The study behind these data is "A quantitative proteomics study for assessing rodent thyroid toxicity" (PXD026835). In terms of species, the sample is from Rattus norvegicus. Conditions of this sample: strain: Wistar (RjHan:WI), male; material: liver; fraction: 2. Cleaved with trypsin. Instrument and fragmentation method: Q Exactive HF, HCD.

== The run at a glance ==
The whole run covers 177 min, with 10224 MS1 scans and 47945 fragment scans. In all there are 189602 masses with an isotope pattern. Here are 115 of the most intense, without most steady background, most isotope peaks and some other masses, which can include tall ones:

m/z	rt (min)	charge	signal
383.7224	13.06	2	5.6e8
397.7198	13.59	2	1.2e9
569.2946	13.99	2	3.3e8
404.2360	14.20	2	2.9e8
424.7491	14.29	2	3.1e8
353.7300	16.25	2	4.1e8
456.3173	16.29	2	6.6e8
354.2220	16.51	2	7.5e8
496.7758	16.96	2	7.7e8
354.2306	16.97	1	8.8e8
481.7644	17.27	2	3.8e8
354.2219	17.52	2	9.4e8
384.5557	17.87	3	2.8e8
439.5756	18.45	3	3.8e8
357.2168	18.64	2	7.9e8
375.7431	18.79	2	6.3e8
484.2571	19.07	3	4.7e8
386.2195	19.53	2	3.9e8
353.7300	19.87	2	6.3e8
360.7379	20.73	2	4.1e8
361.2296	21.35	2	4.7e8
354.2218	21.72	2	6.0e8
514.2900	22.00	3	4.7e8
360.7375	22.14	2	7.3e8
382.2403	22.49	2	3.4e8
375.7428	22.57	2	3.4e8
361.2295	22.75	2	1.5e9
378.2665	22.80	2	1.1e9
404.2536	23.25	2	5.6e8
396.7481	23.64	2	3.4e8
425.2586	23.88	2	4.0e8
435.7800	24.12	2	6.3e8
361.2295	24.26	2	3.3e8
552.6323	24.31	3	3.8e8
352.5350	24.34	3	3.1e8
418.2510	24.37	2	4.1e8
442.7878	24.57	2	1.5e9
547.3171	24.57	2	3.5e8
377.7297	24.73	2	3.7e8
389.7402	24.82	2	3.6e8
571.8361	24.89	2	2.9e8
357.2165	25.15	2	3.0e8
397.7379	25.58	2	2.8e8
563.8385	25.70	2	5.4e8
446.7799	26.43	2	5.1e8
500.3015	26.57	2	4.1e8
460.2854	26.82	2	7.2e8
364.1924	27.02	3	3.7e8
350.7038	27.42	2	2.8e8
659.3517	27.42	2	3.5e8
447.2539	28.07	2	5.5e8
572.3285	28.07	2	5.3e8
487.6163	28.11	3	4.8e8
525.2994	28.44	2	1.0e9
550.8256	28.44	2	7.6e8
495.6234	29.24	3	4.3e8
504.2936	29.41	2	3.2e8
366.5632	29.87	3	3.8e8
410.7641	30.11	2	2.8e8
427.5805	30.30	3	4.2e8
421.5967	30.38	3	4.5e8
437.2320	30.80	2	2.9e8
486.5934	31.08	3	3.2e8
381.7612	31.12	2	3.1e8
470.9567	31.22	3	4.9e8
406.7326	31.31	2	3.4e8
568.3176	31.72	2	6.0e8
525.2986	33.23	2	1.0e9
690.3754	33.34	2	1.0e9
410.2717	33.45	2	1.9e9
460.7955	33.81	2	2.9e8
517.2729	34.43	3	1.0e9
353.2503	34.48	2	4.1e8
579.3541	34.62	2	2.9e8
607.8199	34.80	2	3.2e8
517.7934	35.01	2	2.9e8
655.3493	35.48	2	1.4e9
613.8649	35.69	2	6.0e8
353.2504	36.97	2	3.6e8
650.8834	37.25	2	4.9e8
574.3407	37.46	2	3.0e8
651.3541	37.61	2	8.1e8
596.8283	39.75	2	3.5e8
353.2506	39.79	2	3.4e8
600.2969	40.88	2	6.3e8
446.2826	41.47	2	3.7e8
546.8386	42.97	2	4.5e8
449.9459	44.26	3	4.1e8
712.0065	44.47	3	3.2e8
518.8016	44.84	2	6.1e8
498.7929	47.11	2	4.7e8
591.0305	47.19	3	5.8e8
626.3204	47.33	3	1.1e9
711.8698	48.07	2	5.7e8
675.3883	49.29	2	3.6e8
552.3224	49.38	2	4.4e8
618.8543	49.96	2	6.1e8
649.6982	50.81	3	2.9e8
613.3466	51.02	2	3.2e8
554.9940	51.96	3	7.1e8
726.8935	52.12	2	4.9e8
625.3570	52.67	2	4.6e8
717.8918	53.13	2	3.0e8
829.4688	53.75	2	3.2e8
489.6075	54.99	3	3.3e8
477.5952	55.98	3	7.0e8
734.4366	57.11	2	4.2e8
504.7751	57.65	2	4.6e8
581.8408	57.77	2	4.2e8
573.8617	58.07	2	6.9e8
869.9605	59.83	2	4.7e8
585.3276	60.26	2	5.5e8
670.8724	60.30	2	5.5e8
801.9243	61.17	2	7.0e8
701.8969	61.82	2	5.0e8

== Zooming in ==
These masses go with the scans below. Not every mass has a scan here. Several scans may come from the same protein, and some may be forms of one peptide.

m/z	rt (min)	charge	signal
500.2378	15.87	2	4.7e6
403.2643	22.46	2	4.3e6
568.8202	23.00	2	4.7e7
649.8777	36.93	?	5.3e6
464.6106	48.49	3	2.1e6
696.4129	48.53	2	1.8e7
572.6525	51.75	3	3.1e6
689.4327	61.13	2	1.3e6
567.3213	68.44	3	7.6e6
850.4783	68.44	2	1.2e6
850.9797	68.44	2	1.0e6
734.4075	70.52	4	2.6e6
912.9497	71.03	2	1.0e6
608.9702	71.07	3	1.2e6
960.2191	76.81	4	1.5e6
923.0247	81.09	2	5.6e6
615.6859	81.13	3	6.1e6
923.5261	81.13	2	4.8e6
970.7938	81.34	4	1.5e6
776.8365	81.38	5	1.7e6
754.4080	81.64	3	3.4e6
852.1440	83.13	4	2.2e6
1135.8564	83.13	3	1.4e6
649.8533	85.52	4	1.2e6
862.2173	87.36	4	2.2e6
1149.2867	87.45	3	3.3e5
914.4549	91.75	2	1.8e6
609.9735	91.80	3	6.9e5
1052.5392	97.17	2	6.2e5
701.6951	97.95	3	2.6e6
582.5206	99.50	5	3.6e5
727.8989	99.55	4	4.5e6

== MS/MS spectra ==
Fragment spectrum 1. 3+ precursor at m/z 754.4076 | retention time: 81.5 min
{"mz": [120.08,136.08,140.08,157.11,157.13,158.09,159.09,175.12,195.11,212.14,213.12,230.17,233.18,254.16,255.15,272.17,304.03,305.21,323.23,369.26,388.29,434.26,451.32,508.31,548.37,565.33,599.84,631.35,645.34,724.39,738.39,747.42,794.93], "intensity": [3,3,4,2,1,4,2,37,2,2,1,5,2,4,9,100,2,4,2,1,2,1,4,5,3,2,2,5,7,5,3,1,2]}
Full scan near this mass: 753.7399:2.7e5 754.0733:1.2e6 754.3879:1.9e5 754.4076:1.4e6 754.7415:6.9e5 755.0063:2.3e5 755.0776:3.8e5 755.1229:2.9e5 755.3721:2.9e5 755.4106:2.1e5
Explained peaks: imm. Y = 136.08; y1-H2O = 157.11; y1-NH3 = 158.09; imm. W = 159.09; y1 = 175.12; y2-H2O = 254.16; y2-NH3 = 255.15; y2 = 272.17; tag ion = 305.21; b1^2 = 369.26; b3^2 = 508.31; b4^2 = 565.33; b5^2 = 645.34; b6^2 = 738.39; b7^2 = 794.93
Putative IDs:
1. (+304.21)-K(+304.21)YDNC(+57.02)WLALTDPR isolated at M+1 | 99%
From: Phosphoenolpyruvate carboxykinase, cytosolic [GTP] (Pck1, P07379)

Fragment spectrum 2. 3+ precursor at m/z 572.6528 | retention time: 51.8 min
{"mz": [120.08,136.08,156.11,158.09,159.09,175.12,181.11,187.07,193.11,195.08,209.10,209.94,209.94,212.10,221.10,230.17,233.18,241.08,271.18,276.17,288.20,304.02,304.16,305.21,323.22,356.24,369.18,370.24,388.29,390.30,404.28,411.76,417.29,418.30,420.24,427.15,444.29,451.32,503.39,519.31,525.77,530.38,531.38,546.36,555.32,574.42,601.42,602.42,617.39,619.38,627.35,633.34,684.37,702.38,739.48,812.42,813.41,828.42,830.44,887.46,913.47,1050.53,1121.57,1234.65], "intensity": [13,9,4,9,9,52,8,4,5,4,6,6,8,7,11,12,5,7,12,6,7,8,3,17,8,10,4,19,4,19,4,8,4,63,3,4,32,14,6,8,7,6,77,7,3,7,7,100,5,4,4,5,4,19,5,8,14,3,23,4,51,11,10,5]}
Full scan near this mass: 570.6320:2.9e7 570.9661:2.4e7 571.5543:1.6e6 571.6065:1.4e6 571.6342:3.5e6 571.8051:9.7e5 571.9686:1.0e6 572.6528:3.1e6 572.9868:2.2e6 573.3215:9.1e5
Explained peaks: y1-NH3 = 158.09; y1 = 175.12; internal-AH-CO = 181.11; internal-EG = 187.07; internal-AH = 209.10; y2-NH3 = 271.18; y2 = 288.20; tag ion = 305.21; b4^2 = 370.24; a1 = 390.30; b1 = 418.30; y4 = 444.29; a2 = 503.39; b2 = 531.38; y5-H2O = 555.32; a3 = 574.42; b3 = 602.42; y6-H2O = 684.37; y6 = 702.38; b4 = 739.48; y7-H2O = 812.42; y7-NH3 = 813.41; y7 = 830.44; y8-CH4SO = 913.47; y9-CH4SO = 1050.53; y10-CH4SO = 1121.57; y11-CH4SO = 1234.65
Putative IDs:
1. (+304.21)-LLAHM(+15.99)QEEGVIR | 99%
From: Phosphoenolpyruvate carboxykinase, cytosolic [GTP] (Pck1, P07379)

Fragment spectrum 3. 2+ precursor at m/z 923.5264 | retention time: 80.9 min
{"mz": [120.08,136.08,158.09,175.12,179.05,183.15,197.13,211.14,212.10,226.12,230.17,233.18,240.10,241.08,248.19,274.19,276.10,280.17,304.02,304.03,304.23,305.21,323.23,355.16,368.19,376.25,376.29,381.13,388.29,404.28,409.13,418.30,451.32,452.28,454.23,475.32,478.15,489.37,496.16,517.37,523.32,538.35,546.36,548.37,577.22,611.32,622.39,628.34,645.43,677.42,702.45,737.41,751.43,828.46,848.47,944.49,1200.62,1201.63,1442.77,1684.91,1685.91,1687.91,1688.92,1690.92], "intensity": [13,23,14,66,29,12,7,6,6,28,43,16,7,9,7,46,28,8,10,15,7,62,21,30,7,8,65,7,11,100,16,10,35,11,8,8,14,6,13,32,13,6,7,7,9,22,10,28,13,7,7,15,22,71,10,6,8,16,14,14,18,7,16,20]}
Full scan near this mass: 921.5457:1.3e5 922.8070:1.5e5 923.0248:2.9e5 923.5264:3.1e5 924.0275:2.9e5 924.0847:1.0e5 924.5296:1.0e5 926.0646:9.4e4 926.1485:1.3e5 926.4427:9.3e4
Explained peaks: y1-NH3 = 158.09; y1 = 175.12; y2 = 274.19; tag ion = 305.21; internal-PQE = 355.16; a1 = 376.29; b1 = 404.28; internal-PQEV = 454.23; a2 = 489.37; b2 = 517.37; y5-NH3 = 611.32; y5 = 628.34; b3 = 645.43; b4 = 702.45; y7 = 828.46; y11 = 1200.62; y11 isotope = 1201.63
Putative IDs:
1. (+304.21)-VIQGSLDSLPQEVR isolated at M+1 | 99%
From: Phosphoenolpyruvate carboxykinase, cytosolic [GTP] (Pck1, P07379)

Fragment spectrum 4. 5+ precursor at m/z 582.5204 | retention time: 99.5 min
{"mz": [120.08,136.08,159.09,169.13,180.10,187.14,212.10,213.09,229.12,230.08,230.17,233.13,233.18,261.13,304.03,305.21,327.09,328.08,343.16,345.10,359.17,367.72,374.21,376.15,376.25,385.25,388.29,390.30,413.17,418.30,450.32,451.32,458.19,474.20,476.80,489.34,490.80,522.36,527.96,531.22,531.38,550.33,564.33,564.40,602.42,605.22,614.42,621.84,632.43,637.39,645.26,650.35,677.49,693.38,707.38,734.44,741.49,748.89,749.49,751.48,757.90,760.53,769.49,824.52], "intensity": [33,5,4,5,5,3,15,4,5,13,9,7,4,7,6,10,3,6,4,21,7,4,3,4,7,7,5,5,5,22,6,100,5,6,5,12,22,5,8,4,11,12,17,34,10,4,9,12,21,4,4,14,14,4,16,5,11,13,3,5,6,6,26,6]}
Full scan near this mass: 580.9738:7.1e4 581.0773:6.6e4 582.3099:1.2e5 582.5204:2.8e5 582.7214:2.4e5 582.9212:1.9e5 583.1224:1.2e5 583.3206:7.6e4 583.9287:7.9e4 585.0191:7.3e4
Explained peaks: imm. F = 120.08; internal-PN = 212.10; internal-LD = 229.12; internal-DN = 230.08; internal-IM(+15.99)-CO = 233.13; internal-IM(+15.99) = 261.13; tag ion = 305.21; internal-LDN = 343.16; internal-DND = 345.10; internal-PNF = 359.17; internal-IM(+15.99)L = 374.21; internal-DIM(+15.99) = 376.15; b4^2 = 385.25; a1 = 390.30; b1 = 418.30; y1 = 451.32; internal-LDND = 458.19; internal-PNFN(+0.98) = 474.20; b6^2 = 490.80; internal-PNFN(+0.98)G = 531.22; b2 = 531.38; b7^2 = 564.33; y2 = 564.40; b3-H2O = 614.42; b8^2 = 621.84; b3 = 632.43; internal-PNFN(+0.98)GN = 645.26; b9^2 = 650.35; y3 = 677.49; b10^2 = 707.38; a4 = 741.49; b11-H2O^2 = 748.89; b4-H2O = 751.48; b11^2 = 757.90; y4-CH4SO = 760.53; b4 = 769.49; y4 = 824.52
Putative IDs:
1. (+304.21)-IITHPNFN(+0.98)GNTLDNDIM(+15.99)LIK(+304.21) | 98%
From: Trypsin (P00761, Sus scrofa), a common contaminant

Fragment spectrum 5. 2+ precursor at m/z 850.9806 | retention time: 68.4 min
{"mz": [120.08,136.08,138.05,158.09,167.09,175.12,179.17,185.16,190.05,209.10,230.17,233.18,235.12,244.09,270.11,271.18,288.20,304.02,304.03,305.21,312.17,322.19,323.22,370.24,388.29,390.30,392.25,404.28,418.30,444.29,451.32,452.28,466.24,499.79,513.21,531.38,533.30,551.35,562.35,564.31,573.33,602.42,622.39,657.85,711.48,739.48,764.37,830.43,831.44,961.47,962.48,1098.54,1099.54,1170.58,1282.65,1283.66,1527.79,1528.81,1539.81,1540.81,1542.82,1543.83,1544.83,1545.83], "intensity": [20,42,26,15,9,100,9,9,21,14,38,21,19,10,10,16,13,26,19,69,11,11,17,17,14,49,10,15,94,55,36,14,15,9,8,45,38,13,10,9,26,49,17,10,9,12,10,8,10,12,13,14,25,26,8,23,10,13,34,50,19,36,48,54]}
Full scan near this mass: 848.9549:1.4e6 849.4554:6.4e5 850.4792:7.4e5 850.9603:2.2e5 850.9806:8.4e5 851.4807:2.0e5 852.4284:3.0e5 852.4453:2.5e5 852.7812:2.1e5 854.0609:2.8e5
Explained peaks: y1-NH3 = 158.09; y1 = 175.12; y2-NH3 = 271.18; y2 = 288.20; tag ion = 305.21; internal-LAH = 322.19; y3-NH3 = 370.24; a1 = 390.30; b1 = 418.30; y4 = 444.29; b6^2 = 499.79; b2 = 531.38; b7^2 = 564.31; y5 = 573.33; b3 = 602.42; a4 = 711.48; b4 = 739.48; y7 = 830.43; y7 isotope = 831.44; y8 = 961.47; y8 isotope = 962.48; y9 = 1098.54; y9 isotope = 1099.54; y11 = 1282.65; y11 isotope = 1283.66
Putative IDs:
1. (+304.21)-LLAHMQEEGVIR isolated at M+1 | 99%
From: Phosphoenolpyruvate carboxykinase, cytosolic [GTP] (Pck1, P07379)

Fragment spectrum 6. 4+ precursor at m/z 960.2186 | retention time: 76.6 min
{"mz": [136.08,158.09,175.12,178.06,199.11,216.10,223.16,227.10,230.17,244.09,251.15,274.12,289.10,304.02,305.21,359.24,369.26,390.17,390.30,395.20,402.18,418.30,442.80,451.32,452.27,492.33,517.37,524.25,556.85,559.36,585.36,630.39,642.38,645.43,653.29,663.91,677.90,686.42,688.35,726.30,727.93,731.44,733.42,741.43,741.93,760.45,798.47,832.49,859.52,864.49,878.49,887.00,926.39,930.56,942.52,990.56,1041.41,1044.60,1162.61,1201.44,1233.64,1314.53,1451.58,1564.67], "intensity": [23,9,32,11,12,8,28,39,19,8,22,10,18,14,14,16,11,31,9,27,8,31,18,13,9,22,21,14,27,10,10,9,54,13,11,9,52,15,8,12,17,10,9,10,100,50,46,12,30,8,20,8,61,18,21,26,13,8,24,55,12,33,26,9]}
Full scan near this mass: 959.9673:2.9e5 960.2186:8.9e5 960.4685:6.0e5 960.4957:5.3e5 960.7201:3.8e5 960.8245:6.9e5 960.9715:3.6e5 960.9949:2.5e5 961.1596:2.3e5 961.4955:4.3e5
Explained peaks: imm. Y = 136.08; y1-NH3 = 158.09; y1 = 175.12; internal-PE-CO = 199.11; internal-IH-CO = 223.16; internal-PE = 227.10; internal-IH = 251.15; internal-LC(+57.02) = 274.12; internal-C(+57.02)Q = 289.10; tag ion = 305.21; b1^2 = 369.26; internal-PEY = 390.17; y3 = 395.20; internal-QLC(+57.02) = 402.18; b2^2 = 442.80; b3^2 = 492.33; y4 = 524.25; b4^2 = 556.85; b5^2 = 585.36; b6^2 = 642.38; y5 = 653.29; b7^2 = 677.90; y12^2 = 726.30; b8-NH3^2 = 733.42; b8^2 = 741.93; b9^2 = 798.47; b10^2 = 878.49; y8 = 926.39; b11^2 = 942.52; y9 = 1041.41; y10 = 1201.44; y11 = 1314.53; y12 = 1451.58; y13 = 1564.67
Putative IDs:
1. (+304.21)-K(+304.21)FVEGNAQLC(+57.02)QPEYIHIC(+57.02)DGSEEEYGR isolated at M+1 | 99%
From: Phosphoenolpyruvate carboxykinase, cytosolic [GTP] (Pck1, P07379)

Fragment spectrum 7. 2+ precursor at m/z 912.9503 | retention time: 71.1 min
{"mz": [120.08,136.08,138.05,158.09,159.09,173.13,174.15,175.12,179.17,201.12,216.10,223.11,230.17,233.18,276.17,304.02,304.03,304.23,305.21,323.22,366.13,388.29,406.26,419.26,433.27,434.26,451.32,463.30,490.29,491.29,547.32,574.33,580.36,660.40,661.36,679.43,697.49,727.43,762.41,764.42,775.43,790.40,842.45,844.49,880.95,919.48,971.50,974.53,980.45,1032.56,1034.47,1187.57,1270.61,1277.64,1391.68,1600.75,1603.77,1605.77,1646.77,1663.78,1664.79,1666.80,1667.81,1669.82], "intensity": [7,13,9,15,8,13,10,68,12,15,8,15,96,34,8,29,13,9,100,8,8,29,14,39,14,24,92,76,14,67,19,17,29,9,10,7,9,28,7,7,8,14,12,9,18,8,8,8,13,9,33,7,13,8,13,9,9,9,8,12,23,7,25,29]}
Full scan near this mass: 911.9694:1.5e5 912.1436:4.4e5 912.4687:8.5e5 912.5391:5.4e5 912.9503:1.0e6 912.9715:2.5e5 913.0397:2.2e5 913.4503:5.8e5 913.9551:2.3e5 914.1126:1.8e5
Explained peaks: imm. F = 120.08; imm. W = 159.09; tag ion = 305.21; y1 = 451.32; a1 = 463.30; b1 = 491.29; b2-CH4SO = 574.33; y2 = 580.36; b3-CH4SO = 661.36; y3 = 727.43; b4-CH4SO = 790.40; y4 = 842.45; prec-CH4SO^2 = 880.95; y5 = 971.50; b6-CH4SO = 1034.47; y7 = 1187.57; y8-CH4SO = 1270.61
Putative IDs:
1. (+304.21)-WM(+15.99)SEEDFEK(+304.21) | 99%
From: Phosphoenolpyruvate carboxykinase, cytosolic [GTP] (Pck1, P07379)

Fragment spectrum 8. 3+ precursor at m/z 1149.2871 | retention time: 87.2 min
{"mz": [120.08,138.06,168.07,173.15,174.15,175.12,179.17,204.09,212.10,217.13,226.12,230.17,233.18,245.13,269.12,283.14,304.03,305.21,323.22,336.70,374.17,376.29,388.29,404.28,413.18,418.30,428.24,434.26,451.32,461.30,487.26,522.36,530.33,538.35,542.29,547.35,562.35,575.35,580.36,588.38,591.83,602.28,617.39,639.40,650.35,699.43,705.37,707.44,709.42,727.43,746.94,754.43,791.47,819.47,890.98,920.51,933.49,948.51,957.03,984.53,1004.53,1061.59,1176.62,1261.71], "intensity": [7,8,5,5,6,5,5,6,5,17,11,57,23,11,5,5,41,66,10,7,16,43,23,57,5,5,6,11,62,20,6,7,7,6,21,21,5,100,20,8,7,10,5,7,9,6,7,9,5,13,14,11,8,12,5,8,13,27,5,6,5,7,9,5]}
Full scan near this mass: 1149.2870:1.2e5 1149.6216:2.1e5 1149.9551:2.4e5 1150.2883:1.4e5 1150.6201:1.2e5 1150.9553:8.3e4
Explained peaks: imm. F = 120.08; internal-NP = 212.10; internal-PF-CO = 217.13; internal-PQ = 226.12; internal-PF = 245.13; internal-GNP = 269.12; internal-QGP = 283.14; tag ion = 305.21; internal-PFE = 374.17; a1 = 376.29; b1 = 404.28; y1 = 451.32; b2 = 461.30; internal-PFEL = 487.26; a3 = 547.35; y2-H2O = 562.35; b3 = 575.35; y2 = 580.36; internal-PFELD = 602.28; y3-H2O = 709.42; y3 = 727.43; a5 = 791.47; b5 = 819.47; a6 = 920.51; b6 = 948.51; y11^2 = 957.03; y5 = 984.53; b7 = 1061.59; b8 = 1176.62
Putative IDs:
1. (+304.21)-VGNPFELDTQQGPQVDK(+304.21)EQFEK(+304.21) | 99%
From: Aldehyde dehydrogenase X, mitochondrial (Aldh1b1, Q66HF8)

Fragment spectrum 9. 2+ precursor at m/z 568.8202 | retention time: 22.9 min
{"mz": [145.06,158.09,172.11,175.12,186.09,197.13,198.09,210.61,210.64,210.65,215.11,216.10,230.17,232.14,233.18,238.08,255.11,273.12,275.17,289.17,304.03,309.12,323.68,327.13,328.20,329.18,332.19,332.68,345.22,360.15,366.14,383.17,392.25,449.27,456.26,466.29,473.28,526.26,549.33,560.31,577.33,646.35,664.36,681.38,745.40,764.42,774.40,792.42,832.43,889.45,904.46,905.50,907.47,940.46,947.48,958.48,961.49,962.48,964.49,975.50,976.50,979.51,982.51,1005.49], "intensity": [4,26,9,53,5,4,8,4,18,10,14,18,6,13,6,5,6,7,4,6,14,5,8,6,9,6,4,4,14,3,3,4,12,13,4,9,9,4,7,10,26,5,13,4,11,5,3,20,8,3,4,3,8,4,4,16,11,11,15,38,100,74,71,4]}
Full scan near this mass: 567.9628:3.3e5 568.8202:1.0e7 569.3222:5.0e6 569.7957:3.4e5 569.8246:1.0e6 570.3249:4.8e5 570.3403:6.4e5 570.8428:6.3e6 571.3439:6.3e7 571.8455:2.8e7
Explained peaks: y1-NH3 = 158.09; y1 = 175.12; y2-NH3 = 215.11; y2 = 232.14; internal-GQS-H2O = 255.11; internal-GQS = 273.12; y3-NH3 = 328.20; internal-SQL = 329.18; y3 = 345.22; b1 = 392.25; b2 = 449.27; y4-NH3 = 456.26; y4 = 473.28; a3 = 549.33; y5 = 560.31; b3 = 577.33; b4-H2O = 646.35; b4 = 664.36; y7 = 745.40; a5 = 764.42; b5-H2O = 774.40; b5 = 792.42; b6 = 905.50
Putative IDs:
1. (+304.21)-SGQSQLGR | 99%
From: Phosphoenolpyruvate carboxykinase, cytosolic [GTP] (Pck1, P07379)

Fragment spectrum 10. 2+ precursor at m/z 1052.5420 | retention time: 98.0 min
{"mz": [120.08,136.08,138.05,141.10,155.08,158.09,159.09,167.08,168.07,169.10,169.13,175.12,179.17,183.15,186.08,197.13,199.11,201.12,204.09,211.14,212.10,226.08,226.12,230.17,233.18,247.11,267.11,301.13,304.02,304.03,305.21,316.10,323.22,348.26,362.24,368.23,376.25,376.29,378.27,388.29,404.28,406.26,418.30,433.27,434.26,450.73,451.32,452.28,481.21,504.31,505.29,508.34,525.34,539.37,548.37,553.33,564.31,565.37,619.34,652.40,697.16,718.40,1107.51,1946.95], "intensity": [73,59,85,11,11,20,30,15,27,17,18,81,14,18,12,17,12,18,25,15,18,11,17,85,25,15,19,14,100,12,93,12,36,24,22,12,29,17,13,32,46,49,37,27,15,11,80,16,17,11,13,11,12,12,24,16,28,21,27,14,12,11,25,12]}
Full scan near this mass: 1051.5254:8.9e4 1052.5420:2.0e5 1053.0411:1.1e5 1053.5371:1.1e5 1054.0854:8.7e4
Explained peaks: imm. F = 120.08; imm. Y = 136.08; y1-NH3 = 158.09; y1 = 175.12; tag ion = 305.21; a1 = 378.27; b1 = 406.26; a2 = 525.34; b2 = 553.33; y4 = 564.31; b3 = 652.40
Putative IDs:
1. (+304.21)-TFVEESIYHEFLER isolated at M+1 | 60%
2. another sequence or form | 40%
From: Aldehyde dehydrogenase X, mitochondrial (Aldh1b1, Q66HF8), if the peptide is right

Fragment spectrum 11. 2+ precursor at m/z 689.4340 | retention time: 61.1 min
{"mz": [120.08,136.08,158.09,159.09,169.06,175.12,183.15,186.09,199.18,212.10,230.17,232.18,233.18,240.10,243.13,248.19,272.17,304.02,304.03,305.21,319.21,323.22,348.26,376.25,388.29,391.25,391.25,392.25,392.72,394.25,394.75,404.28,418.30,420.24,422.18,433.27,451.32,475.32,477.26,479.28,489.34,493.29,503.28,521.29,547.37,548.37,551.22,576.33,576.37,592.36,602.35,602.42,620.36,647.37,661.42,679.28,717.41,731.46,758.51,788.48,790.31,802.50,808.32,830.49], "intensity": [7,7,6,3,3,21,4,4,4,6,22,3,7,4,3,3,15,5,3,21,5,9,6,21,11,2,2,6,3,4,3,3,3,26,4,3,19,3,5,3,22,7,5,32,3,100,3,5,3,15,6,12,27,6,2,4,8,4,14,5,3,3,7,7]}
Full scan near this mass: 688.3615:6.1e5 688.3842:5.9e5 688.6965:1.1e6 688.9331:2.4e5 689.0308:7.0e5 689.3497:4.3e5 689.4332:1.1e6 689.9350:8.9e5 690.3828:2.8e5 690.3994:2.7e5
Explained peaks: tag ion = 305.21; a1 = 392.25; b1 = 420.24; y1 = 451.32; a2 = 493.29; b2-H2O = 503.28; b2 = 521.29; y2 = 548.37; a3 = 592.36; b3-H2O = 602.35; b3 = 620.36; b4 = 717.41; y4 = 758.51; a5 = 802.50; b5 = 830.49
Putative IDs:
1. (+304.21)-DTVPIPK(+304.21) | 99%
From: Phosphoenolpyruvate carboxykinase, cytosolic [GTP] (Pck1, P07379)

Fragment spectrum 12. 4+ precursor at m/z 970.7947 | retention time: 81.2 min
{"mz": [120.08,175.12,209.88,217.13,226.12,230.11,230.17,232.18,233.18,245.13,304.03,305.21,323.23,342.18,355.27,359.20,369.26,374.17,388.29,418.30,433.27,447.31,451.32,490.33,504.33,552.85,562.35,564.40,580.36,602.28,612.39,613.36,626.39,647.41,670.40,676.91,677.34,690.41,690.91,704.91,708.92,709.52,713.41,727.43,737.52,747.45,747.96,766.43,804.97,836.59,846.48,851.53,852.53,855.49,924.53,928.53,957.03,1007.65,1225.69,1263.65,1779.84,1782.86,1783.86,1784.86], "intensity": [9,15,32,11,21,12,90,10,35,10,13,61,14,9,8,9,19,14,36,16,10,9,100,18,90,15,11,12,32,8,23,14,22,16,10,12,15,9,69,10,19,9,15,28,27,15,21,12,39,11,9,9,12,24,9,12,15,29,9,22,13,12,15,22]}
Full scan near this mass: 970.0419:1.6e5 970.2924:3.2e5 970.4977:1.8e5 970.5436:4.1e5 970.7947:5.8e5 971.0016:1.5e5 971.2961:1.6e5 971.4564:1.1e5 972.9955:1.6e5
Explained peaks: imm. F = 120.08; internal-PF-CO = 217.13; internal-PQ = 226.12; internal-TQ = 230.11; internal-PF = 245.13; tag ion = 305.21; b1^2 = 369.26; internal-PFE = 374.17; b3^2 = 447.31; y1 = 451.32; b4^2 = 504.33; b5^2 = 552.85; y2-H2O = 562.35; y2 = 580.36; internal-PFELD = 602.28; b6^2 = 626.39; internal-VDK(+304.21) = 647.41; internal-K(+304.21)EQ = 690.41; b7^2 = 690.91; y6^2 = 708.92; a1 = 709.52; y3 = 727.43; b1 = 737.52; b8^2 = 747.45; b8^2 isotope = 747.96; y7^2 = 766.43; b9^2 = 804.97; b2 = 836.59; b10-H2O^2 = 846.48; y4 = 855.49; y10^2 = 928.53; y11^2 = 957.03; b4 = 1007.65
Putative IDs:
1. (+304.21)-K(+304.21)VGNPFELDTQQGPQVDK(+304.21)EQFEK(+304.21) isolated at M+2 | 98%
From: Aldehyde dehydrogenase X, mitochondrial (Aldh1b1, Q66HF8)

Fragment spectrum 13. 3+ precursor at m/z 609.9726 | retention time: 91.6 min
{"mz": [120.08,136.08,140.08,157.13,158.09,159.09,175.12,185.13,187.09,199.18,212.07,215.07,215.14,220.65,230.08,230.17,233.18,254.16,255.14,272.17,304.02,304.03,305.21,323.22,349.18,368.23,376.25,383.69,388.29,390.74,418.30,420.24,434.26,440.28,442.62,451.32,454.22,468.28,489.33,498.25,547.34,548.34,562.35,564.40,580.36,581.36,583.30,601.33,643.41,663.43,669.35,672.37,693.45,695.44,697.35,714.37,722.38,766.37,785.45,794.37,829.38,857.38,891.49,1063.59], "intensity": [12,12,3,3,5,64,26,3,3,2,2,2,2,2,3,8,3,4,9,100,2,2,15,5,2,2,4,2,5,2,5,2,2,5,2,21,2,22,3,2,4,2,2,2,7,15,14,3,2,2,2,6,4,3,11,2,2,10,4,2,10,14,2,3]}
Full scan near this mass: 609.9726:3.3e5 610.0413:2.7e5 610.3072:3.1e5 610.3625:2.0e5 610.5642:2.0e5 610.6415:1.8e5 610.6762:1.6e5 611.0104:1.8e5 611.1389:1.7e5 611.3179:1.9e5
Explained peaks: imm. Y = 136.08; internal-LA-CO = 157.13; y1-NH3 = 158.09; imm. W = 159.09; y1 = 175.12; internal-LA = 185.13; internal-LT = 215.14; internal-DN = 230.08; y2-H2O = 254.16; y2-NH3 = 255.14; y2 = 272.17; tag ion = 305.21; a1 = 440.28; y11^3 = 454.22; b1 = 468.28; b2 = 583.30; y5 = 601.33; a3 = 669.35; y6 = 672.37; b3 = 697.35; y7 = 785.45; a4 = 829.38; b4 = 857.38
Putative IDs:
1. (+304.21)-YDNC(+57.02)WLALTDPR | 99%
From: Phosphoenolpyruvate carboxykinase, cytosolic [GTP] (Pck1, P07379)

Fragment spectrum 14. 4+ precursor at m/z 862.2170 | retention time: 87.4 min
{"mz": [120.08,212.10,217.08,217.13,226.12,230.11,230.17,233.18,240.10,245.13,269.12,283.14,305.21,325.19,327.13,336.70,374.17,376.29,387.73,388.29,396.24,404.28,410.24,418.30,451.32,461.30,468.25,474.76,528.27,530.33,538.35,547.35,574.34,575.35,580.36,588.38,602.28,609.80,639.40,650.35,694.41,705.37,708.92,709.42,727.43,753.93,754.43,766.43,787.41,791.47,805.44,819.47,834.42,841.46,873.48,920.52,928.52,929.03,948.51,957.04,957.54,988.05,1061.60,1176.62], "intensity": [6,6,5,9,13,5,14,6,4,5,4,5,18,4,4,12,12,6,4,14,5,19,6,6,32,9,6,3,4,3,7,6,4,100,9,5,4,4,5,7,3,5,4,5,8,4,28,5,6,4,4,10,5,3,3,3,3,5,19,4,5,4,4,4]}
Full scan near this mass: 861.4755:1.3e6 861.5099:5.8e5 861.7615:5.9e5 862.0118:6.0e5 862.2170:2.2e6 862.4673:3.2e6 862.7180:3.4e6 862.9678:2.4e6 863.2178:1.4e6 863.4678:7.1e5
The same neutral mass as scan 8, in a different charge state and at about the same time. The peaks in common include that scan's b5, b6, b7, b8, y1, y2, y3 and y11^2.
Explained peaks: imm. F = 120.08; internal-NP = 212.10; internal-DT = 217.08; internal-PF-CO = 217.13; internal-PQ = 226.12; internal-TQ = 230.11; internal-PF = 245.13; internal-GNP = 269.12; internal-QGP = 283.14; tag ion = 305.21; internal-PQV = 325.19; internal-PFE = 374.17; a1 = 376.29; b1 = 404.28; y1 = 451.32; b2 = 461.30; a3 = 547.35; b3 = 575.35; y2 = 580.36; internal-PFELD = 602.28; y6^2 = 708.92; y3-H2O = 709.42; y3 = 727.43; y7^2 = 766.43; a5 = 791.47; internal-DK(+304.21)EQ = 805.44; b5 = 819.47; a6 = 920.52; y10^2 = 928.52; y10^2 isotope = 929.03; b6 = 948.51; y11^2 = 957.04; y11^2 isotope = 957.54; b7 = 1061.60; b8 = 1176.62
Putative IDs:
1. (+304.21)-VGNPFELDTQQGPQVDK(+304.21)EQFEK(+304.21) | 99%
From: Aldehyde dehydrogenase X, mitochondrial (Aldh1b1, Q66HF8)

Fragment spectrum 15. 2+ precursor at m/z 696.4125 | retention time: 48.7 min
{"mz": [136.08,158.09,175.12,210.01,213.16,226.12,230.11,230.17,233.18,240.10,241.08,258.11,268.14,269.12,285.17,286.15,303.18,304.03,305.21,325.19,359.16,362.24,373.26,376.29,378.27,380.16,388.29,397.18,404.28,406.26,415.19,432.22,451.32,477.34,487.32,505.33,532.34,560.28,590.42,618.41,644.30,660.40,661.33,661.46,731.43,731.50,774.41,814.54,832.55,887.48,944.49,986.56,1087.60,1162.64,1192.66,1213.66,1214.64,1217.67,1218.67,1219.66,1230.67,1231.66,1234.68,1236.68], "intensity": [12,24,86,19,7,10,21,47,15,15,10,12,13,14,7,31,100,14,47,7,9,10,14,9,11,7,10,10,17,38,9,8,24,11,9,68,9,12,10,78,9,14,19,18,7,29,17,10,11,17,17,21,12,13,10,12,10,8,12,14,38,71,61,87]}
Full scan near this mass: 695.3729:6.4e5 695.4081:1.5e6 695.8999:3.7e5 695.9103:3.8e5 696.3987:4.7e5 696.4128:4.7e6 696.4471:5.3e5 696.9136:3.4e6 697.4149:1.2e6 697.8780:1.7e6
Explained peaks: y1-NH3 = 158.09; y1 = 175.12; internal-VI = 213.16; internal-TQ = 230.11; internal-QE-H2O = 240.10; internal-QE = 258.11; y2-H2O = 285.17; y2-NH3 = 286.15; y2 = 303.18; tag ion = 305.21; internal-TQE = 359.16; a1 = 378.27; b1 = 406.26; y3-NH3 = 415.19; y3 = 432.22; a2 = 477.34; b2-H2O = 487.32; b2 = 505.33; y4 = 560.28; a3 = 590.42; b3 = 618.41; y5-NH3 = 644.30; y5 = 661.33; b4 = 731.50; y6 = 774.41; b5-H2O = 814.54; b5 = 832.55; y8 = 986.56
Putative IDs:
1. (+304.21)-TVIITQEQR | 99%
From: Phosphoenolpyruvate carboxykinase, cytosolic [GTP] (Pck1, P07379)

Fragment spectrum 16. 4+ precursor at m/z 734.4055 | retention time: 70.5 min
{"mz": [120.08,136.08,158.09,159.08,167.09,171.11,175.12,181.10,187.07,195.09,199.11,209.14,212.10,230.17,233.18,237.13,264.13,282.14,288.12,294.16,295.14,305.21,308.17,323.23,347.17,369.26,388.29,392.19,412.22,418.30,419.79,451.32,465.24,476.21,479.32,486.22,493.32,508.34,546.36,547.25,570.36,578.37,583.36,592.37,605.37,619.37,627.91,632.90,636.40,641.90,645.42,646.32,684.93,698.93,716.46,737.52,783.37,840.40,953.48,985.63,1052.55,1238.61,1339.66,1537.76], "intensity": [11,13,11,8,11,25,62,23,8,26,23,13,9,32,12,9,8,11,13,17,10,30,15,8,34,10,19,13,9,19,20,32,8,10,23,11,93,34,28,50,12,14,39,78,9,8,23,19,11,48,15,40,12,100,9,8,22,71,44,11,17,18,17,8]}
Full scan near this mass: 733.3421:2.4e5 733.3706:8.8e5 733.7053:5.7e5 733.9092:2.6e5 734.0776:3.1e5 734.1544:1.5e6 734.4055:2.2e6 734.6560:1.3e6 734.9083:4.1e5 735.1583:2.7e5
Explained peaks: imm. F = 120.08; y1-NH3 = 158.09; internal-TG = 159.08; internal-GH-CO = 167.09; internal-IG = 171.11; y1 = 175.12; internal-PT-H2O = 181.10; internal-GE = 187.07; internal-GH = 195.09; internal-PT = 199.11; internal-HV-CO = 209.14; internal-NP = 212.10; internal-HV = 237.13; internal-TGE = 288.12; internal-GHV = 294.16; tag ion = 305.21; internal-IGH = 308.17; y3 = 347.17; b1^2 = 369.26; y7^2 = 392.19; internal-PTVN = 412.22; b2^2 = 419.79; y4 = 476.21; internal-PTTGE = 486.22; b3^2 = 493.32; y5 = 547.25; b5-H2O^2 = 583.36; b5^2 = 592.37; b6-H2O^2 = 632.90; b6^2 = 641.90; y6 = 646.32; b7^2 = 698.93; b1 = 737.52; y7 = 783.37; y8 = 840.40; y9 = 953.48; b3 = 985.63; y10 = 1052.55; y12 = 1238.61; y13 = 1339.66; y15 = 1537.76
Putative IDs:
1. (+304.21)-K(+304.21)TFPTVNPTTGEVIGHVAEGDR isolated at M+1 | 99%
From: Aldehyde dehydrogenase X, mitochondrial (Aldh1b1, Q66HF8)

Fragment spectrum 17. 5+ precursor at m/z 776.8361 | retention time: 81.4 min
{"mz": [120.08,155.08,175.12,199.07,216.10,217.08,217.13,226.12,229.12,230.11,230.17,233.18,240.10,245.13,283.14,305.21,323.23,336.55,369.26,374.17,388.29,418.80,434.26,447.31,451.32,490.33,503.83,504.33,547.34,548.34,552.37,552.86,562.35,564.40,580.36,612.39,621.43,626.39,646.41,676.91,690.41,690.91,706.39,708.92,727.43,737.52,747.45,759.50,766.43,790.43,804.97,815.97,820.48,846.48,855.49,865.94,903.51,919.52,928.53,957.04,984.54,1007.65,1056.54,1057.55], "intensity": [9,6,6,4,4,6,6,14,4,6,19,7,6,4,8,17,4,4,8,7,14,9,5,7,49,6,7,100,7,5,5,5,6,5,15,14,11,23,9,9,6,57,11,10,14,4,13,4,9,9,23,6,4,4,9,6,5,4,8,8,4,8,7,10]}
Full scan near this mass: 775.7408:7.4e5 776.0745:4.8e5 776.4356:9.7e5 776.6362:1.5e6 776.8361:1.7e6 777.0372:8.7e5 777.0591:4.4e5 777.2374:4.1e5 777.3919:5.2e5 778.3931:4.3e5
Explained peaks: imm. F = 120.08; internal-GP = 155.08; internal-DT-H2O = 199.07; internal-DT = 217.08; internal-PF-CO = 217.13; internal-PQ = 226.12; internal-LD = 229.12; internal-TQ = 230.11; internal-PF = 245.13; internal-QGP = 283.14; tag ion = 305.21; b1^2 = 369.26; internal-PFE = 374.17; b2^2 = 418.80; b3^2 = 447.31; y1 = 451.32; b4^2 = 504.33; internal-DK(+304.21) = 548.34; b5^2 = 552.86; y2-H2O = 562.35; y2 = 580.36; b6^2 = 626.39; internal-K(+304.21)EQ = 690.41; b7^2 = 690.91; y6^2 = 708.92; y3 = 727.43; b1 = 737.52; b8^2 = 747.45; y7^2 = 766.43; b9^2 = 804.97; y8^2 = 815.97; b10-H2O^2 = 846.48; y4 = 855.49; b11^2 = 919.52; y10^2 = 928.53; y11^2 = 957.04; y5 = 984.54; b4 = 1007.65
Putative IDs:
1. (+304.21)-K(+304.21)VGNPFELDTQQGPQVDK(+304.21)EQFEK(+304.21) isolated at M+2 | 99%
From: Aldehyde dehydrogenase X, mitochondrial (Aldh1b1, Q66HF8)

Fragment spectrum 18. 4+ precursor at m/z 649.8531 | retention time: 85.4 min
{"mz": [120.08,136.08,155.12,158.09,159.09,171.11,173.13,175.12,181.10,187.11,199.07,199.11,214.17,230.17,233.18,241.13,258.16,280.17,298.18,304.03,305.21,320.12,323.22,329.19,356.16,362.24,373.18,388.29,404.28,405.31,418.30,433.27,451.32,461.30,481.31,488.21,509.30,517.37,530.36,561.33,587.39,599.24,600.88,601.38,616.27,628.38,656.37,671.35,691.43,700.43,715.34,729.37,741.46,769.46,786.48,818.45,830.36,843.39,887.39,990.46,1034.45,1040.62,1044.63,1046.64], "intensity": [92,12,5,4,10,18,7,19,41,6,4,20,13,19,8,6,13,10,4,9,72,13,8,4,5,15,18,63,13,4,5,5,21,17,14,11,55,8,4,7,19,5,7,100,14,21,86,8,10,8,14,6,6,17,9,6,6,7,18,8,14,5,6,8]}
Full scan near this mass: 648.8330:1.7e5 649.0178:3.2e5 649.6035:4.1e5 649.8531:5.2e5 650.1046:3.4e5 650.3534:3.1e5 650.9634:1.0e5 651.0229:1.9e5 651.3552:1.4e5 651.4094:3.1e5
Explained peaks: imm. F = 120.08; y1-NH3 = 158.09; internal-PT-CO = 171.11; y1 = 175.12; internal-PT-H2O = 181.10; internal-PT = 199.11; y2-CH4SO = 258.16; internal-PTV-H2O = 280.17; internal-PTV = 298.18; tag ion = 305.21; b1 = 362.24; y3-CH4SO = 373.18; a2 = 481.31; y4-CH4SO = 488.21; b2 = 509.30; internal-K(+304.21)P = 530.36; b5^2 = 601.38; y5-CH4SO = 616.27; a3 = 628.38; b3 = 656.37; b7-H2O^2 = 691.43; b7^2 = 700.43; y6-CH4SO = 715.34; b8-NH3^2 = 741.46; b4 = 769.46
Putative IDs:
1. (+304.21)-GFFIK(+304.21)PTVFGNVQDDM(+15.99)R isolated at M+1 | 75%
2. another sequence or form | 25%
From: Aldehyde dehydrogenase X, mitochondrial (Aldh1b1, Q66HF8), if the peptide is right

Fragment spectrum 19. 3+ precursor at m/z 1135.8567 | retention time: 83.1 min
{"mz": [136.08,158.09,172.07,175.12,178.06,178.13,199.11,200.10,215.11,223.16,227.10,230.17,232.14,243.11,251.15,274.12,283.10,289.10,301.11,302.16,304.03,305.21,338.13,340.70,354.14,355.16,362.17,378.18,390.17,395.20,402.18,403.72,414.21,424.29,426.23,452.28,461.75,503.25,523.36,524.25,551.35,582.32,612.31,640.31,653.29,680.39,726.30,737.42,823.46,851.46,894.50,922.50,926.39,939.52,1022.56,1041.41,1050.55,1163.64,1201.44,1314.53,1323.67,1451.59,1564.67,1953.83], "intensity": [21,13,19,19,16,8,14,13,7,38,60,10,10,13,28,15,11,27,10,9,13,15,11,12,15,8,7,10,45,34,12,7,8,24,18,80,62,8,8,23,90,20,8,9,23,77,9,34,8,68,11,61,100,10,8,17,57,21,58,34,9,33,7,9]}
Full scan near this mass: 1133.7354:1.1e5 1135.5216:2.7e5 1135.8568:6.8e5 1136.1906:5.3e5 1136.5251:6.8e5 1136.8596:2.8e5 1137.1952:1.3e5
Explained peaks: imm. Y = 136.08; y1-NH3 = 158.09; internal-GN = 172.07; y1 = 175.12; internal-PE-CO = 199.11; internal-AQ = 200.10; y2-NH3 = 215.11; internal-IH-CO = 223.16; internal-PE = 227.10; y2 = 232.14; internal-GNA = 243.11; internal-IH = 251.15; internal-LC(+57.02) = 274.12; internal-EGN-H2O = 283.10; internal-C(+57.02)Q = 289.10; internal-EGN = 301.11; tag ion = 305.21; internal-QPE = 355.16; y3-NH3 = 378.18; internal-PEY = 390.17; y3 = 395.20; internal-QLC(+57.02) = 402.18; internal-YIH = 414.21; a1 = 424.29; b1 = 452.28; internal-PEYI = 503.25; a2 = 523.36; y4 = 524.25; b2 = 551.35; internal-PEYIH = 640.31; y5 = 653.29; b3 = 680.39; y12^2 = 726.30; b4 = 737.42; a5 = 823.46; b5 = 851.46; a6 = 894.50; b6 = 922.50; y8 = 926.39; a7 = 1022.56; y9 = 1041.41; b7 = 1050.55; b8 = 1163.64; y10 = 1201.44; y11 = 1314.53; b9 = 1323.67; y12 = 1451.59; y13 = 1564.67; y16 = 1953.83
Putative IDs:
1. (+304.21)-FVEGNAQLC(+57.02)QPEYIHIC(+57.02)DGSEEEYGR isolated at M+1 | 99%
From: Phosphoenolpyruvate carboxykinase, cytosolic [GTP] (Pck1, P07379)

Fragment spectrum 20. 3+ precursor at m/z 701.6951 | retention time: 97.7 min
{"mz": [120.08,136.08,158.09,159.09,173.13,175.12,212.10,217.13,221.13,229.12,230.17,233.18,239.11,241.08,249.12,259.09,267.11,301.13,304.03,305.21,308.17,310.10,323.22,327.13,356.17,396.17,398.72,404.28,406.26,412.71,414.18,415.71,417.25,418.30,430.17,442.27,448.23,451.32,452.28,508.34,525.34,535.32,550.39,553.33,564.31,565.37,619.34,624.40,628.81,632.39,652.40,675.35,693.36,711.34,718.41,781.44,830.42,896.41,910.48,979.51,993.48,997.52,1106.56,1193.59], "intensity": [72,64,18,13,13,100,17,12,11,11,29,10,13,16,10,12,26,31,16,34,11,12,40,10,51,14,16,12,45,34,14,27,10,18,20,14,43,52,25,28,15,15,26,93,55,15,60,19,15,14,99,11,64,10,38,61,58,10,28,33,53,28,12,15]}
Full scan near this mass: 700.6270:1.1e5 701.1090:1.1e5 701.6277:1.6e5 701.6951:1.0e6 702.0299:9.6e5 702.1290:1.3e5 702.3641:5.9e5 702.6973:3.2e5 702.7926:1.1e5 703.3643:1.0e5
Explained peaks: imm. F = 120.08; imm. Y = 136.08; y1-NH3 = 158.09; y1 = 175.12; internal-VE = 229.12; internal-HE-CO = 239.11; internal-EE-H2O = 241.08; internal-EE = 259.09; internal-HE = 267.11; internal-YH = 301.13; tag ion = 305.21; internal-HEF-H2O = 396.17; b1 = 406.26; internal-HEF = 414.18; y6^2 = 415.71; y3 = 417.25; internal-YHE = 430.17; a2 = 525.34; b2-H2O = 535.32; b2 = 553.33; y4 = 564.31; a3 = 624.40; b3 = 652.40; y5-H2O = 675.35; y5 = 693.36; b4 = 781.44; y6 = 830.42; b5 = 910.48; b6-H2O = 979.51; y7 = 993.48; b6 = 997.52; y8 = 1106.56; y9 = 1193.59
Putative IDs:
1. (+304.21)-TFVEESIYHEFLER | 99%
From: Aldehyde dehydrogenase X, mitochondrial (Aldh1b1, Q66HF8)

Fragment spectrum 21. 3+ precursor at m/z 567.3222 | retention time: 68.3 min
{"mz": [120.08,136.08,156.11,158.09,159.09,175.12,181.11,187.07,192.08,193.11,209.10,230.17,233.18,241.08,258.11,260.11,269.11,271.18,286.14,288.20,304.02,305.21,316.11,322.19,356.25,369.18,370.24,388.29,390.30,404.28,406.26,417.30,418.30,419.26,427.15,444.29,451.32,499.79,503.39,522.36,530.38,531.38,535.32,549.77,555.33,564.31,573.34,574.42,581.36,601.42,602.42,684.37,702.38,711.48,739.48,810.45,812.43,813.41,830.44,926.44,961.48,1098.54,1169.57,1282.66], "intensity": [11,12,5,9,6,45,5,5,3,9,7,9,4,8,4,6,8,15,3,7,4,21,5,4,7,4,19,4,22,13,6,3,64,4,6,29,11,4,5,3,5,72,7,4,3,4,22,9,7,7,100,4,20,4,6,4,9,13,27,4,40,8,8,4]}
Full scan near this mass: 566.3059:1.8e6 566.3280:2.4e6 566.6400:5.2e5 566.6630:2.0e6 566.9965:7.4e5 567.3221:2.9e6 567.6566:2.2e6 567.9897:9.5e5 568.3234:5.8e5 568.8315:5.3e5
Compared with scan 2, the neutral mass is about 15.99 Da lighter. Shared peaks include scan 2's b3, b4, b4^2, y1, y2, y4, y6 and y7.
Explained peaks: y1-NH3 = 158.09; y1 = 175.12; internal-AH-CO = 181.11; internal-EG = 187.07; internal-AH = 209.10; internal-QE = 258.11; internal-MQ = 260.11; internal-HM = 269.11; y2-NH3 = 271.18; internal-EGV = 286.14; y2 = 288.20; tag ion = 305.21; internal-EEG = 316.11; internal-LAH = 322.19; b4^2 = 370.24; a1 = 390.30; b1 = 418.30; y4 = 444.29; b6^2 = 499.79; a2 = 503.39; b2 = 531.38; y9^2 = 549.77; y5-H2O = 555.33; b7^2 = 564.31; y5 = 573.34; a3 = 574.42; b3 = 602.42; y6-H2O = 684.37; y6 = 702.38; a4 = 711.48; b4 = 739.48; y7-H2O = 812.43; y7-NH3 = 813.41; y7 = 830.44; y8 = 961.48; y9 = 1098.54; y10 = 1169.57; y11 = 1282.66
Putative IDs:
1. (+304.21)-LLAHMQEEGVIR | 99%
From: Phosphoenolpyruvate carboxykinase, cytosolic [GTP] (Pck1, P07379)

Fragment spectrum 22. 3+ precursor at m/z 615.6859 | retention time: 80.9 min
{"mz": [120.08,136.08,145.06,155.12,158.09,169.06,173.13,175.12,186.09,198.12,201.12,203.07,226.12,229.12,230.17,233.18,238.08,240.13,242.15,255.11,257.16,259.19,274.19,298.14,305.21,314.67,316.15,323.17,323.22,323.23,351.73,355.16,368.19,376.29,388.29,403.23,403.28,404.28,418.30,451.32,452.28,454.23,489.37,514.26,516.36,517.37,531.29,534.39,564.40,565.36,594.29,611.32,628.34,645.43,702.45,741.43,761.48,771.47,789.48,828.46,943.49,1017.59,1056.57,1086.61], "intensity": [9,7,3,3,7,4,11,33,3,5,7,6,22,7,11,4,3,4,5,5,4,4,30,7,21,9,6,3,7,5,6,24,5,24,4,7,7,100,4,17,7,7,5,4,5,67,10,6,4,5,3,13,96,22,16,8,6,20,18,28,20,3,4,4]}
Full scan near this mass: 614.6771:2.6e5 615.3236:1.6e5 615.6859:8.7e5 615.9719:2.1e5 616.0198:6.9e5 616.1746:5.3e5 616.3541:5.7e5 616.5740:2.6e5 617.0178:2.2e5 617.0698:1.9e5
Explained peaks: internal-GS = 145.06; y1-NH3 = 158.09; internal-SL-CO = 173.13; y1 = 175.12; internal-QG = 186.09; internal-PQ-CO = 198.12; internal-SL = 201.12; internal-DS = 203.07; internal-PQ = 226.12; internal-LD = 229.12; internal-IQ = 242.15; y2-NH3 = 257.16; y2 = 274.19; internal-SLD-H2O = 298.14; tag ion = 305.21; y5^2 = 314.67; internal-SLD = 316.15; internal-PQE = 355.16; a1 = 376.29; y3 = 403.23; b1 = 404.28; internal-PQEV = 454.23; a2 = 489.37; y4-NH3 = 514.26; b2 = 517.37; y4 = 531.29; y5-NH3 = 611.32; y5 = 628.34; b3 = 645.43; b4 = 702.45; y6 = 741.43; a5 = 761.48; b5-H2O = 771.47; b5 = 789.48; y7 = 828.46; y8 = 943.49; b7 = 1017.59; y9 = 1056.57; b8-H2O = 1086.61
Putative IDs:
1. (+304.21)-VIQGSLDSLPQEVR | 99%
From: Phosphoenolpyruvate carboxykinase, cytosolic [GTP] (Pck1, P07379)

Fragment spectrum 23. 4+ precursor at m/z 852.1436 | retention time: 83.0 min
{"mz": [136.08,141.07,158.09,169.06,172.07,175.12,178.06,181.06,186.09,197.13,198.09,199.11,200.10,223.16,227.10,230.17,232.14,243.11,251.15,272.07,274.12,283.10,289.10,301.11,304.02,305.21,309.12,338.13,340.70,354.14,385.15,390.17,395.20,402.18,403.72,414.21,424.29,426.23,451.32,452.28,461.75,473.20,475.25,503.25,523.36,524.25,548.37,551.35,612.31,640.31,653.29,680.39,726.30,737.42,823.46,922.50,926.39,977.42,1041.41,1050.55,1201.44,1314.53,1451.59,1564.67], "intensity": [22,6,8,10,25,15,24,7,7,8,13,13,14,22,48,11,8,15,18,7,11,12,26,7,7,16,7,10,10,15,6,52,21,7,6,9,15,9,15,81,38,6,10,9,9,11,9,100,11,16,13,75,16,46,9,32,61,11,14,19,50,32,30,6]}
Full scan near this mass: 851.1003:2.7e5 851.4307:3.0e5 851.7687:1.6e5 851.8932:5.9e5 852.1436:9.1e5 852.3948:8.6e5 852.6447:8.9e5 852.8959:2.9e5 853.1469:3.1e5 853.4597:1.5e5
Explained peaks: imm. Y = 136.08; y1-NH3 = 158.09; internal-GN = 172.07; y1 = 175.12; internal-NA = 186.09; internal-PE-CO = 199.11; internal-AQ = 200.10; internal-IH-CO = 223.16; internal-PE = 227.10; y2 = 232.14; internal-GNA = 243.11; internal-IH = 251.15; internal-LC(+57.02) = 274.12; internal-EGN-H2O = 283.10; internal-C(+57.02)Q = 289.10; internal-EGN = 301.11; tag ion = 305.21; internal-PEY = 390.17; y3 = 395.20; internal-QLC(+57.02) = 402.18; internal-YIH = 414.21; a1 = 424.29; b1 = 452.28; internal-PEYI = 503.25; a2 = 523.36; y4 = 524.25; b2 = 551.35; internal-PEYIH = 640.31; y5 = 653.29; b3 = 680.39; y12^2 = 726.30; b4 = 737.42; b6 = 922.50; y8 = 926.39; y16^2 = 977.42; y9 = 1041.41; b7 = 1050.55; y10 = 1201.44; y11 = 1314.53; y12 = 1451.59; y13 = 1564.67
Putative IDs:
1. (+304.21)-FVEGNAQLC(+57.02)QPEYIHIC(+57.02)DGSEEEYGR isolated at M+1 | 99%
From: Phosphoenolpyruvate carboxykinase, cytosolic [GTP] (Pck1, P07379)

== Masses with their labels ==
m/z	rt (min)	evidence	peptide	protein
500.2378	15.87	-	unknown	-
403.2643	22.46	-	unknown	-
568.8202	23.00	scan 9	(+304.21)-SGQSQLGR	Pck1
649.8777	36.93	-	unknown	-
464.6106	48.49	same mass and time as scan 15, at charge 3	(+304.21)-TVIITQEQR	Pck1
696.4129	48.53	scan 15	(+304.21)-TVIITQEQR	Pck1
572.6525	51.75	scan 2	(+304.21)-LLAHM(+15.99)QEEGVIR	Pck1
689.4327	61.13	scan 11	(+304.21)-DTVPIPK(+304.21)	Pck1
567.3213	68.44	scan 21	(+304.21)-LLAHMQEEGVIR	Pck1
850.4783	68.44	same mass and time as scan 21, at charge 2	(+304.21)-LLAHMQEEGVIR	Pck1
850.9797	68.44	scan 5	(+304.21)-LLAHMQEEGVIR isolated at M+1	Pck1
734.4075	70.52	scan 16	(+304.21)-K(+304.21)TFPTVNPTTGEVIGHVAEGDR isolated at M+1	Aldh1b1
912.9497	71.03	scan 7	(+304.21)-WM(+15.99)SEEDFEK(+304.21)	Pck1
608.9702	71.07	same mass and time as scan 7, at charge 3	(+304.21)-WM(+15.99)SEEDFEK(+304.21)	Pck1
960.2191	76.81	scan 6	(+304.21)-K(+304.21)FVEGNAQLC(+57.02)QPEYIHIC(+57.02)DGSEEEYGR isolated at M+1	Pck1
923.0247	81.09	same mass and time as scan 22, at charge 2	(+304.21)-VIQGSLDSLPQEVR	Pck1
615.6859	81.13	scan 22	(+304.21)-VIQGSLDSLPQEVR	Pck1
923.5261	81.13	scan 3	(+304.21)-VIQGSLDSLPQEVR isolated at M+1	Pck1
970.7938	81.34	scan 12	(+304.21)-K(+304.21)VGNPFELDTQQGPQVDK(+304.21)EQFEK(+304.21) isolated at M+2	Aldh1b1
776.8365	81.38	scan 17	(+304.21)-K(+304.21)VGNPFELDTQQGPQVDK(+304.21)EQFEK(+304.21) isolated at M+2	Aldh1b1
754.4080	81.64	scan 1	(+304.21)-K(+304.21)YDNC(+57.02)WLALTDPR isolated at M+1	Pck1
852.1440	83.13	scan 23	(+304.21)-FVEGNAQLC(+57.02)QPEYIHIC(+57.02)DGSEEEYGR isolated at M+1	Pck1
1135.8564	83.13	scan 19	(+304.21)-FVEGNAQLC(+57.02)QPEYIHIC(+57.02)DGSEEEYGR isolated at M+1	Pck1
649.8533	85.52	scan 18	(+304.21)-GFFIK(+304.21)PTVFGNVQDDM(+15.99)R isolated at M+1 (uncertain)	Aldh1b1, if the peptide is right
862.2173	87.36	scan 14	(+304.21)-VGNPFELDTQQGPQVDK(+304.21)EQFEK(+304.21)	Aldh1b1
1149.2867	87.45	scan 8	(+304.21)-VGNPFELDTQQGPQVDK(+304.21)EQFEK(+304.21)	Aldh1b1
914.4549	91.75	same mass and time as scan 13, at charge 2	(+304.21)-YDNC(+57.02)WLALTDPR	Pck1
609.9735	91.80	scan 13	(+304.21)-YDNC(+57.02)WLALTDPR	Pck1
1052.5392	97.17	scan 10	(+304.21)-TFVEESIYHEFLER isolated at M+1 (uncertain)	Aldh1b1, if the peptide is right
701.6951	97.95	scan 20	(+304.21)-TFVEESIYHEFLER	Aldh1b1
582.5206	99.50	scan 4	(+304.21)-IITHPNFN(+0.98)GNTLDNDIM(+15.99)LIK(+304.21)	Trypsin (P00761) of Sus scrofa, a contaminant
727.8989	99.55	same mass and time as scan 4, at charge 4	(+304.21)-IITHPNFN(+0.98)GNTLDNDIM(+15.99)LIK(+304.21)	Trypsin (P00761) of Sus scrofa, a contaminant

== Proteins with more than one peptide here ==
- Scans 1, 2, 3, 5, 6, 7, 9, 11, 13, 15, 19, 21, 22 and 23: 10 peptides of Phosphoenolpyruvate carboxykinase, cytosolic [GTP] (Pck1, P07379). These scans cover residues 15-67, 71-83 and 92-124 of its 622 residues.
- Scans 8, 12, 14, 16, 17 and 20: 4 peptides of Aldehyde dehydrogenase X, mitochondrial (Aldh1b1, Q66HF8). These scans cover residues 54-75, 327-340 and 349-371 of its 519 residues. Scans 10 and 18 may belong here too.